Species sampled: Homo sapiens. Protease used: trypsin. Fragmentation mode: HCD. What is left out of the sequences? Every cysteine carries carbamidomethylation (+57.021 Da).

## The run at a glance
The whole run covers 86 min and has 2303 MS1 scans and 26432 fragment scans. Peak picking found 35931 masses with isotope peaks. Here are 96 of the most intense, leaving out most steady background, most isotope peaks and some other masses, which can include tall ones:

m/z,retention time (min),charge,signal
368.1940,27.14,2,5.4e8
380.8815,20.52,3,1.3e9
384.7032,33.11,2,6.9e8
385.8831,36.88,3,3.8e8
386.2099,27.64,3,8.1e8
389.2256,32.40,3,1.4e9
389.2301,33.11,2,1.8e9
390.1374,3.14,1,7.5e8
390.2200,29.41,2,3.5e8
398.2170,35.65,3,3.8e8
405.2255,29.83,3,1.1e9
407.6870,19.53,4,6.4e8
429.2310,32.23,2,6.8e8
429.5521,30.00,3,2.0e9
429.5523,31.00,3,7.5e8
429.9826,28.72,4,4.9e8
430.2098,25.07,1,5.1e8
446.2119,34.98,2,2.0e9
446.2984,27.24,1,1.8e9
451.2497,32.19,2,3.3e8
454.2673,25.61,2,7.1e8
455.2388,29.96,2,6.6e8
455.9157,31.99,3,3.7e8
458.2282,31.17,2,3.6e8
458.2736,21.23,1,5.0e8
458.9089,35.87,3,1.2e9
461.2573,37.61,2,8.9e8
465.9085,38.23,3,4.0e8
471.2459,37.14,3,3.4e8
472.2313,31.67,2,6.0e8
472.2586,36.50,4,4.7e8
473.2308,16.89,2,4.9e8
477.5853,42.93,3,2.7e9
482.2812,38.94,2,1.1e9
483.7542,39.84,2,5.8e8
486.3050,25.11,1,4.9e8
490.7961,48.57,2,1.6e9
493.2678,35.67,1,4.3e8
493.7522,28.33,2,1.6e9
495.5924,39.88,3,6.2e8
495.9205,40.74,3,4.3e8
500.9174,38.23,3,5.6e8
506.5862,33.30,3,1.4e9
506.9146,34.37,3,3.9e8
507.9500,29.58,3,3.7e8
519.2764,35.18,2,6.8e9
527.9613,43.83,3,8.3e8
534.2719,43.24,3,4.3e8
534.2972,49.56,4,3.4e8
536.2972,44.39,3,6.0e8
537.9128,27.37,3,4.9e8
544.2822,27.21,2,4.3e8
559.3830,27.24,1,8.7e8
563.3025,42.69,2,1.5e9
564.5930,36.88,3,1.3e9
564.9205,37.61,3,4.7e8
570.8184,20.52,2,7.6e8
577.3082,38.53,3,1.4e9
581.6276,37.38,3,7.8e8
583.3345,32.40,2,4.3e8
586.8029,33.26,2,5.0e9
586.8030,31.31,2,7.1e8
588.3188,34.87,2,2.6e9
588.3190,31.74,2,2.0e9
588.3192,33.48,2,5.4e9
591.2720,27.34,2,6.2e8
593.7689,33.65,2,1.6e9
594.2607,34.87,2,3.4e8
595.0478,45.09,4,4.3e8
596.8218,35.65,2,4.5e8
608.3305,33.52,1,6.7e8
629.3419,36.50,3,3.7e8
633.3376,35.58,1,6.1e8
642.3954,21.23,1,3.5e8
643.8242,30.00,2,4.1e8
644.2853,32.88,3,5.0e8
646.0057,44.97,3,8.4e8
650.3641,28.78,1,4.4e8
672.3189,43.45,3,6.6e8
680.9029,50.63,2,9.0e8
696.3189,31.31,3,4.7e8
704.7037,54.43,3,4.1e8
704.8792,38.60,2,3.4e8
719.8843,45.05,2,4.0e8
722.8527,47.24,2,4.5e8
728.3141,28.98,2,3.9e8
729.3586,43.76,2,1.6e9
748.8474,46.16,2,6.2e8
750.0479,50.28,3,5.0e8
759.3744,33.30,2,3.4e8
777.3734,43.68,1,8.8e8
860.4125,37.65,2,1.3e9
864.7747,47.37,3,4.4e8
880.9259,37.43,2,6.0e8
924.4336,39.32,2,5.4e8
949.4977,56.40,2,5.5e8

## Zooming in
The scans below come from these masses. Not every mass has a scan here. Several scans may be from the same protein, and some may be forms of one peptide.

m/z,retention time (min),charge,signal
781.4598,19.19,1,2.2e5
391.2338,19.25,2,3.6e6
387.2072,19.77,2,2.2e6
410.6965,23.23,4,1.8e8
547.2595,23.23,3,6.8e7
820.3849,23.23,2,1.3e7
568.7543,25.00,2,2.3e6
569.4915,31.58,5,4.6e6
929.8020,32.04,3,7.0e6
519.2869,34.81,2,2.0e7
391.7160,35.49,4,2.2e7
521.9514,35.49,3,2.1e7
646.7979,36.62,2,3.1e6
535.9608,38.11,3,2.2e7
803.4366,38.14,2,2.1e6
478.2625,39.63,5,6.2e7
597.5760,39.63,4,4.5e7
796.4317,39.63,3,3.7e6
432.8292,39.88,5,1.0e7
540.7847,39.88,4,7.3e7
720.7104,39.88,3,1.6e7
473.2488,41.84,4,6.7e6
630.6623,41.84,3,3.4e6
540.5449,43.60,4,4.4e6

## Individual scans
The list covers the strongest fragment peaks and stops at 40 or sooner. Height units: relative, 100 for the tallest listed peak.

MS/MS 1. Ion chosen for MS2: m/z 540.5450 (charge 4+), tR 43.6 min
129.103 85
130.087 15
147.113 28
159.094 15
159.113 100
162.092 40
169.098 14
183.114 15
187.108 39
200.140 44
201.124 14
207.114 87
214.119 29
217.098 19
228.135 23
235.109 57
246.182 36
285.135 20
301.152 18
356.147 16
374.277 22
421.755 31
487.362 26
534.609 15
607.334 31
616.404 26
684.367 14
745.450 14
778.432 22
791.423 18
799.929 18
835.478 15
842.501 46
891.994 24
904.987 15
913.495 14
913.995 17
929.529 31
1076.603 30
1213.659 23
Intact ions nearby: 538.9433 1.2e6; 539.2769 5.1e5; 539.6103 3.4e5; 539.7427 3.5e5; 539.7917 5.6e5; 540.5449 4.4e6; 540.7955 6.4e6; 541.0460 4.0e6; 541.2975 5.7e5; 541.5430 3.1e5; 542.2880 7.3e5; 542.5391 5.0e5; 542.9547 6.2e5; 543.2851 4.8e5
Likeliest peptide: FSVNLDVK(carb)HFSPEELKVK [favoured, 75%] / something unlisted [outside chance, 25%]
Protein: Alpha-crystallin B chain (CRYAB, P02511), if the peptide is right
Marked peaks: 147.113: y1+, 246.182: y2+, 374.277: y3+, 487.362: y4+, 616.404: y5+, 745.450: y6+, 842.501: y7+, 421.755: y7++, 929.529: y8+, 1076.603: y9+, 1213.659: y10+, 607.334: y10++, 799.929: y13++, 913.495: y15++, 235.109: b2+, 129.103: y1-H2O+, 130.087: y1-NH3+, 684.367: y11-NH3++, 791.423: y13-NH3++, 904.987: y15-NH3++, 217.098: b2-H2O+, 207.114: a2+, 159.113: internal SV-CO, 169.098: internal SV-H2O, 187.108: internal SV, 200.140: internal NL-CO, 214.119: internal VN, 228.135: internal NL, 285.135: internal HF, 301.152: internal SVN, 356.147: internal PEE, 913.995: y15++ 13C

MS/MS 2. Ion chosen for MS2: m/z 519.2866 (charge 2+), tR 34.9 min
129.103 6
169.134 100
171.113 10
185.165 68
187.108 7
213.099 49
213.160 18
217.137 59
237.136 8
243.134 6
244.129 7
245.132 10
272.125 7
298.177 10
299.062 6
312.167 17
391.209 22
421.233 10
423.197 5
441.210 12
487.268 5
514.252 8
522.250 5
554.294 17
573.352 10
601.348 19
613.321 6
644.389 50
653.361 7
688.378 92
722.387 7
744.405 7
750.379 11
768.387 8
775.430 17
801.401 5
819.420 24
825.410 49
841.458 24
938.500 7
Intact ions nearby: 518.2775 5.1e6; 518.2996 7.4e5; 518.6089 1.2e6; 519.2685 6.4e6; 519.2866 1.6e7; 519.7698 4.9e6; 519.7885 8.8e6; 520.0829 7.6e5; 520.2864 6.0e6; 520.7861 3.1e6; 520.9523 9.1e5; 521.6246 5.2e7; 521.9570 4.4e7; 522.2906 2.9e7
Likeliest peptide: VLGDVIEVHG [secure, 99%]
Protein: Alpha-crystallin B chain (CRYAB, P02511)
Marked peaks: 213.099: y2+, 312.167: y3+, 441.210: y4+, 554.294: y5+, 653.361: y6+, 768.387: y7+, 825.410: y8+, 938.500: y9+, 213.160: b2+, 423.197: y4-H2O+, 750.379: y7-H2O+, 185.165: a2+, 272.125: internal GDV

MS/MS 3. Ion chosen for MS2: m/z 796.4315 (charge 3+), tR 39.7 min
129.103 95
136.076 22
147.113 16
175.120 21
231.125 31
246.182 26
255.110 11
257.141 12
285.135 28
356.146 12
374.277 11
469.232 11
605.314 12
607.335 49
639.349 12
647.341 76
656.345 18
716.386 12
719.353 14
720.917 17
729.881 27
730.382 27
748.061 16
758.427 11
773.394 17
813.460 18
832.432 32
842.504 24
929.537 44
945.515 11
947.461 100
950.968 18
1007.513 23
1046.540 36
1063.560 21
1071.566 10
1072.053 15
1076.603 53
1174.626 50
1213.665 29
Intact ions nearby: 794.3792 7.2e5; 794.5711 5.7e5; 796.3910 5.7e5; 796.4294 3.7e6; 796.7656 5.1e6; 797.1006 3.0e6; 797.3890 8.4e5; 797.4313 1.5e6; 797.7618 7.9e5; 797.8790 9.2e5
Likeliest peptide: DRFSVNLDVKHFSPEELKVK [secure, 99%]
Protein: Alpha-crystallin B chain (CRYAB, P02511)
Marked peaks: 147.113: y1+, 246.182: y2+, 374.277: y3+, 842.504: y7+, 929.537: y8+, 1076.603: y9+, 1213.665: y10+, 607.335: y10++, 720.917: y12++, 605.314: b5+, 719.353: b6+, 832.432: b7+, 947.461: b8+, 1046.540: b9+, 1174.626: b10+, 656.345: b11++, 729.881: b12++, 773.394: b13++, 950.968: b16++, 1007.513: b17++, 1071.566: b18++, 129.103: y1-H2O+, 255.110: b2-NH3+, 647.341: b11-H2O++, 257.141: internal HF-CO, 285.135: internal HF, 356.146: internal PEE, 469.232: internal PEEL, 730.382: b12++ 13C

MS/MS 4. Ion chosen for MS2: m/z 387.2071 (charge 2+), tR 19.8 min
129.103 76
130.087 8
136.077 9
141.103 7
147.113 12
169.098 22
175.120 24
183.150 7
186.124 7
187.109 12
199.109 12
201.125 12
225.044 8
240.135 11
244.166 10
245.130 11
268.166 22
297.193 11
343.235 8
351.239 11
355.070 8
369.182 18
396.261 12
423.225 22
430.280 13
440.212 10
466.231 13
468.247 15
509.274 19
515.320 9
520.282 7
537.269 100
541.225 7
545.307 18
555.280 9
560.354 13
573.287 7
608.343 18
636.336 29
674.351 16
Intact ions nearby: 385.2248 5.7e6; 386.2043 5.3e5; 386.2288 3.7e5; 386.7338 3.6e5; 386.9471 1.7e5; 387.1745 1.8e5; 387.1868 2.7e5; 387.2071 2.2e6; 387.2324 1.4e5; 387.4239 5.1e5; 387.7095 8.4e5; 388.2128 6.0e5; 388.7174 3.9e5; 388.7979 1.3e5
Likeliest peptide: EEKPAVT [uncertain, 60%] / something unlisted [uncertain, 40%]
Protein: Alpha-crystallin B chain (CRYAB, P02511), if the peptide is right
Marked peaks: 515.320: y5+, 555.280: b5+, 201.125: y2-H2O+, 369.182: b3-H2O+, 466.231: b4-H2O+, 537.269: b5-H2O+, 636.336: b6-H2O+, 268.166: internal PAV, 297.193: internal KPA, 396.261: internal KPAV

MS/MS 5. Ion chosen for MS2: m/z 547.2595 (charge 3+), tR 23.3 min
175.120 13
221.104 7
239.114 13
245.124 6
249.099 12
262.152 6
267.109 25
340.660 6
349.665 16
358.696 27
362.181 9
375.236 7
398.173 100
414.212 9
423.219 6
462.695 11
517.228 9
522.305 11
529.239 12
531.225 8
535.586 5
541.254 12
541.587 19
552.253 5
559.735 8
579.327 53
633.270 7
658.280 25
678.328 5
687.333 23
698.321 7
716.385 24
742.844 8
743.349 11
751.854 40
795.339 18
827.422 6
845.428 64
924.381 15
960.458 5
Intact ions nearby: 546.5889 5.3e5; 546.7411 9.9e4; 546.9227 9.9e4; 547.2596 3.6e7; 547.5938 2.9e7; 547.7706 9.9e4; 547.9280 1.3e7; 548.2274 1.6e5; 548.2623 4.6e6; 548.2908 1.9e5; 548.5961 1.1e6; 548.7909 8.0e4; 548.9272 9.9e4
Likeliest peptide: HEERQDEHGFISR [secure, 99%]
Protein: Alpha-crystallin B chain (CRYAB, P02511)
Marked peaks: 175.120: y1+, 262.152: y2+, 375.236: y3+, 522.305: y4+, 579.327: y5+, 716.385: y6+, 358.696: y6++, 845.428: y7+, 423.219: y7++, 960.458: y8+, 687.333: y11++, 751.854: y12++, 267.109: b2+, 552.253: b4+, 340.660: b5++, 795.339: b6+, 398.173: b6++, 924.381: b7+, 462.695: b7++, 531.225: b8++, 559.735: b9++, 633.270: b10++, 245.124: y2-NH3+, 827.422: y7-H2O+, 414.212: y7-H2O++, 678.328: y11-H2O++, 742.844: y12-H2O++, 249.099: b2-H2O+, 239.114: a2+, 541.254: p-H2O+++, 541.587: p-NH3+++, 529.239: internal ERQD, 743.349: y12-H2O++ 13C

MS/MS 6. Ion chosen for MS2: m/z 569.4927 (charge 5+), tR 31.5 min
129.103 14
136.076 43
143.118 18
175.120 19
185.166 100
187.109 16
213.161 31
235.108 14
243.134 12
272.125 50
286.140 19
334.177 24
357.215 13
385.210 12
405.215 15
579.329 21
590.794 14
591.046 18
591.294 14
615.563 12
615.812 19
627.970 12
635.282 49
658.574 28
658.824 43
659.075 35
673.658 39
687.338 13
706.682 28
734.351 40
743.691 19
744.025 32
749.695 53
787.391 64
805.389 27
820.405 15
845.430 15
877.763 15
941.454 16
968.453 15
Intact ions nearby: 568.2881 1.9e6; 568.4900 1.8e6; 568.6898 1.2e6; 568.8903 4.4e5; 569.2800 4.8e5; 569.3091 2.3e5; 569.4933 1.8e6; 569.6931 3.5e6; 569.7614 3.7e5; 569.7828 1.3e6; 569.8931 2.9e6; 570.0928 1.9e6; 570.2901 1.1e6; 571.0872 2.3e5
Likeliest peptide: not identified

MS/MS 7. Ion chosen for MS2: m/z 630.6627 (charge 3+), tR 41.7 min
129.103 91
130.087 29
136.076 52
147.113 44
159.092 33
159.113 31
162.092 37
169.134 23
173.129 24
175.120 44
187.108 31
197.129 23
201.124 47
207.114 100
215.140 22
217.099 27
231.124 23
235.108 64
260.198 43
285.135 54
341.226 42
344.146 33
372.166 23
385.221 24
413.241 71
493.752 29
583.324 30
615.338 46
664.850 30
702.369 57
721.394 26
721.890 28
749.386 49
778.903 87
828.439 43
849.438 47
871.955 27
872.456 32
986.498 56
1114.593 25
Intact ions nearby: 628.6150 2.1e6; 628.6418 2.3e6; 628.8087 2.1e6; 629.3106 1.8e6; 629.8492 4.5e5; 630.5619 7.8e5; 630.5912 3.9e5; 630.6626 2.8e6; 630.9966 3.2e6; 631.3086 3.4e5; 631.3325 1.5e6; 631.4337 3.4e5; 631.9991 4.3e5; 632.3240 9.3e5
Likeliest peptide: FSVN(deam)LDVKHFSPEELK [secure, 98%]
Protein: Alpha-crystallin B chain (CRYAB, P02511)
Marked peaks: 147.113: y1+, 260.198: y2+, 615.338: y5+, 702.369: y6+, 849.438: y7+, 986.498: y8+, 493.752: y8++, 1114.593: y9+, 664.850: y11++, 721.394: y12++, 778.903: y13++, 828.439: y14++, 871.955: y15++, 235.108: b2+, 129.103: y1-H2O+, 130.087: y1-NH3+, 217.099: b2-H2O+, 207.114: a2+, 159.113: internal SV-CO, 187.108: internal SV, 285.135: internal HF, 344.146: internal N(deam)LD, 372.166: internal HFS, 721.890: y12++ 13C, 872.456: y15++ 13C

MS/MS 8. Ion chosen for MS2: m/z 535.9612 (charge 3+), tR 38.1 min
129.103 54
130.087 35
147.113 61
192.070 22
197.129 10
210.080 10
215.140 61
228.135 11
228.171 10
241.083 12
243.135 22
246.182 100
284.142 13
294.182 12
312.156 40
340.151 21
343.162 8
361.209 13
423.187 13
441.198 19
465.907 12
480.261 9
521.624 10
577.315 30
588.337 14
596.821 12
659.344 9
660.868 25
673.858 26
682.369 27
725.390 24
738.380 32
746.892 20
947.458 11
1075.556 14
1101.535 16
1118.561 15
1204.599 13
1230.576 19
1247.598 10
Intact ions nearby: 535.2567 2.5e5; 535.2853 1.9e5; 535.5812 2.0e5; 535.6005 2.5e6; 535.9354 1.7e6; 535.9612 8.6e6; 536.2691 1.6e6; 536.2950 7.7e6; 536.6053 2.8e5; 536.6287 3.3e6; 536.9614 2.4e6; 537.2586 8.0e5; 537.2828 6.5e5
Likeliest peptide: LEK(carb)DRFSVNLDVK [probable, 85%] / something unlisted [outside chance, 15%]
Protein: Alpha-crystallin B chain (CRYAB, P02511)
Marked peaks: 147.113: y1+, 246.182: y2+, 361.209: y3+, 588.337: y5+, 596.821: y10++, 682.369: y11++, 746.892: y12++, 243.135: b2+, 129.103: y1-H2O+, 130.087: y1-NH3+, 228.171: y2-H2O+, 673.858: y11-NH3++, 738.380: y12-NH3++, 215.140: a2+, 228.135: internal NL, 343.162: internal NLD

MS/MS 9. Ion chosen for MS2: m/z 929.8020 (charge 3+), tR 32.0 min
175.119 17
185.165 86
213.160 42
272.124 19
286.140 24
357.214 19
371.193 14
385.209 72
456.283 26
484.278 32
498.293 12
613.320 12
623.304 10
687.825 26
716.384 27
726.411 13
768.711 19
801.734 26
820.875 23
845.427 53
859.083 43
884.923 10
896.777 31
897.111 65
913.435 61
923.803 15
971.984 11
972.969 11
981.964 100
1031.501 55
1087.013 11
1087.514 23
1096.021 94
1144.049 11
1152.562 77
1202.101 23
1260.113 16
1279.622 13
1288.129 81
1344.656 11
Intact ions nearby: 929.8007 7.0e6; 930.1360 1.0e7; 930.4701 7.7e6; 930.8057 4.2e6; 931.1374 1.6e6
Compared with scan 5, the neutral mass is about 1147.63 Da heavier. Recurring here: that scan's y1+, y6+ and y7+. Shifted by that mass, divided by the ion's charge: that scan's b6++ to 971.984 (b17++ here).
Likeliest peptide: VLGDVIEVHGKHEERQ(deam)DEHGFISR [probable, 95%]
Protein: Alpha-crystallin B chain (CRYAB, P02511)
Marked peaks: 175.119: y1+, 716.384: y6+, 845.427: y7+, 623.304: y10++, 687.825: y11++, 820.875: y13++, 884.923: y14++, 913.435: y15++, 981.964: y16++, 1031.501: y17++, 1096.021: y18++, 1152.562: y19++, 1202.101: y20++, 1288.129: y22++, 859.083: y22+++, 1344.656: y23++, 896.777: y23+++, 213.160: b2+, 385.209: b4+, 484.278: b5+, 726.411: b7+, 971.984: b17++, 1087.013: y18-H2O++, 1087.514: y18-NH3++, 1144.049: y19-NH3++, 185.165: a2+, 357.214: a4+, 456.283: a5+, 923.803: p-H2O+++, 272.124: internal GDV, 286.140: internal LGD, 897.111: y23+++ 13C

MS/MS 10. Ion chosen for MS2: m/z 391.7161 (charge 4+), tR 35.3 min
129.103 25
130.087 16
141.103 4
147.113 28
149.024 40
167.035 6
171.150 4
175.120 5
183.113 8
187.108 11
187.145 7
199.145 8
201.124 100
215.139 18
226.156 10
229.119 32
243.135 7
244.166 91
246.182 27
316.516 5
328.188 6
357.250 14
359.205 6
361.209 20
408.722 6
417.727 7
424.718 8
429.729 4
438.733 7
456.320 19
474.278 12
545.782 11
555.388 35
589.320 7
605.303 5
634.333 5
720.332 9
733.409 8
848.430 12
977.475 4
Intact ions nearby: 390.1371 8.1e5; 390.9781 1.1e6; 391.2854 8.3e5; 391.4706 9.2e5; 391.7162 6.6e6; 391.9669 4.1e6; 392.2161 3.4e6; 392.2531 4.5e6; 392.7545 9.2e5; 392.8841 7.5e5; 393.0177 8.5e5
Against scan 8, this peptide measures about 42.03 Da lighter. Recurring here: that scan's b2+, y1+, y2+ and y3+.
Likeliest peptide: LEKDRFSVN(deam)LDVK [secure, 98%]
Protein: Alpha-crystallin B chain (CRYAB, P02511)
Marked peaks: 147.113: y1+, 246.182: y2+, 361.209: y3+, 589.320: y5+, 243.135: b2+, 438.733: b7++, 545.782: b9++, 129.103: y1-H2O+, 130.087: y1-NH3+, 429.729: b7-H2O++, 215.139: a2+, 328.188: internal VN(deam)L

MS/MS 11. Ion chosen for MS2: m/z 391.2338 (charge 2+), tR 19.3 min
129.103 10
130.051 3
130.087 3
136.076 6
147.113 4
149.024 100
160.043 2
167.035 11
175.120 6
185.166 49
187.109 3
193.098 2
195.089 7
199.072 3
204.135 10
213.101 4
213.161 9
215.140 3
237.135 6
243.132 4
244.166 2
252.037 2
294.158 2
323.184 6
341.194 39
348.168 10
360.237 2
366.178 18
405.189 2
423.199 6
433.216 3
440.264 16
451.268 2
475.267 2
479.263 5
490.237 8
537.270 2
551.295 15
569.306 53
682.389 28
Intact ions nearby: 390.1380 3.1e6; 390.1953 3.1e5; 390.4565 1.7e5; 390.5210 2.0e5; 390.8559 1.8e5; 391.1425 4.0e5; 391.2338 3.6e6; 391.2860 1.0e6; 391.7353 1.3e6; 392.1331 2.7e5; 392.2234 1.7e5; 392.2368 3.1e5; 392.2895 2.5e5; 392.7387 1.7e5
Likeliest peptide: VIEVHGK [secure, 99%]
Protein: Alpha-crystallin B chain (CRYAB, P02511) (or a close relative)
Marked peaks: 147.113: y1+, 204.135: y2+, 341.194: y3+, 440.264: y4+, 569.306: y5+, 682.389: y6+, 213.161: b2+, 129.103: y1-H2O+, 130.087: y1-NH3+, 187.109: y2-NH3+, 323.184: y3-H2O+, 551.295: y5-H2O+, 185.166: a2+, 195.089: internal HG, 237.135: internal VH, 294.158: internal VHG, 348.168: internal EVH-H2O, 366.178: internal EVH, 423.199: internal EVHG, 479.263: internal IEVH

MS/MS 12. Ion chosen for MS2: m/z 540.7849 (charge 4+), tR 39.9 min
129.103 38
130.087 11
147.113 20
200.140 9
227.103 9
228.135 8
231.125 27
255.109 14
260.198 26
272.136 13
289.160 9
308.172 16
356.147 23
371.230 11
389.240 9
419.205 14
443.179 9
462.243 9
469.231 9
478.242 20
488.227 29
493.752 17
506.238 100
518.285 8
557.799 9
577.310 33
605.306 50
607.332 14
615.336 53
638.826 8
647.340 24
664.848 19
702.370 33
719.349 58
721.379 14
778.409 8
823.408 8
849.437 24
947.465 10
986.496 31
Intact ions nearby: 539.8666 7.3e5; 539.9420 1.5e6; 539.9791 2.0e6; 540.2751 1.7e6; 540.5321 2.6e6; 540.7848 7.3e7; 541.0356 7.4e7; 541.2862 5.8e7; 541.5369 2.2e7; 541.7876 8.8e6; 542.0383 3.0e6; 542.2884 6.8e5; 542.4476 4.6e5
Against scan 3, this peptide measures about 227.16 Da lighter. Recurring here: that scan's b5+, b6+, b8+ and y1+. Moved by the same mass, divided by the ion's charge: that scan's y7+ to 615.336 (y5+ here), y8+ to 702.370 (y6+ here), y9+ to 849.437 (y7+ here), y10+ to 986.496 (y8+ here), y10++ to 493.752 (y8++ here).
Likeliest peptide: DRFSVNLDVKHFSPEELK [secure, 99%]
Protein: Alpha-crystallin B chain (CRYAB, P02511)
Marked peaks: 147.113: y1+, 260.198: y2+, 389.240: y3+, 518.285: y4+, 615.336: y5+, 308.172: y5++, 702.370: y6+, 849.437: y7+, 986.496: y8+, 493.752: y8++, 557.799: y9++, 607.332: y10++, 664.848: y11++, 778.409: y13++, 272.136: b2+, 419.205: b3+, 506.238: b4+, 605.306: b5+, 719.349: b6+, 947.465: b8+, 129.103: y1-H2O+, 130.087: y1-NH3+, 371.230: y3-H2O+, 255.109: b2-NH3+, 488.227: b4-H2O+, 647.340: b11-H2O++, 478.242: a4+, 577.310: a5+, 200.140: internal NL-CO, 227.103: internal PE, 228.135: internal NL, 356.147: internal PEE, 443.179: internal SPEE, 469.231: internal PEEL

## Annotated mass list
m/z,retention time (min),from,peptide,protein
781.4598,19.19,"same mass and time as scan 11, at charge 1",VIEVHGK,CRYAB (or a close relative)
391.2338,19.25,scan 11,VIEVHGK,CRYAB (or a close relative)
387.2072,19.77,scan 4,EEKPAVT (uncertain),"CRYAB, if the peptide is right"
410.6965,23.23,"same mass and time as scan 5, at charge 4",HEERQDEHGFISR,CRYAB
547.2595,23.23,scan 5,HEERQDEHGFISR,CRYAB
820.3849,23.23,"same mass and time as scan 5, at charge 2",HEERQDEHGFISR,CRYAB
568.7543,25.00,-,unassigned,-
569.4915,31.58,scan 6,unassigned,-
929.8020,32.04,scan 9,VLGDVIEVHGKHEERQ(deam)DEHGFISR,CRYAB
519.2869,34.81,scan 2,VLGDVIEVHG,CRYAB
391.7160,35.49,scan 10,LEKDRFSVN(deam)LDVK,CRYAB
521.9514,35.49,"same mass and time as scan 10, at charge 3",LEKDRFSVN(deam)LDVK,CRYAB
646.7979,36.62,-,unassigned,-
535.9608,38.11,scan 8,LEK(carb)DRFSVNLDVK,CRYAB
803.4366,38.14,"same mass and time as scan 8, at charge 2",LEK(carb)DRFSVNLDVK,CRYAB
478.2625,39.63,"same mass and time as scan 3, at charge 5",DRFSVNLDVKHFSPEELKVK,CRYAB
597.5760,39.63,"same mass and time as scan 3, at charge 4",DRFSVNLDVKHFSPEELKVK,CRYAB
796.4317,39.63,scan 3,DRFSVNLDVKHFSPEELKVK,CRYAB
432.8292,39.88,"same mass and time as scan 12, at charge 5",DRFSVNLDVKHFSPEELK,CRYAB
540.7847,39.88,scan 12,DRFSVNLDVKHFSPEELK,CRYAB
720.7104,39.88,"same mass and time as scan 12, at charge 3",DRFSVNLDVKHFSPEELK,CRYAB
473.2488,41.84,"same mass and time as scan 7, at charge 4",FSVN(deam)LDVKHFSPEELK,CRYAB
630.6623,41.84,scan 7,FSVN(deam)LDVKHFSPEELK,CRYAB
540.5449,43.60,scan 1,FSVNLDVK(carb)HFSPEELKVK (uncertain),"CRYAB, if the peptide is right"

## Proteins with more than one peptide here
- Scans 2, 3, 5, 7, 8, 9, 10, 11 and 12: 8 peptides of Alpha-crystallin B chain (CRYAB, P02511). These scans cover residues 70-116 of its 175 residues. 1 of the peptides could also come from a close relative. Scans 1 and 4 may belong here too.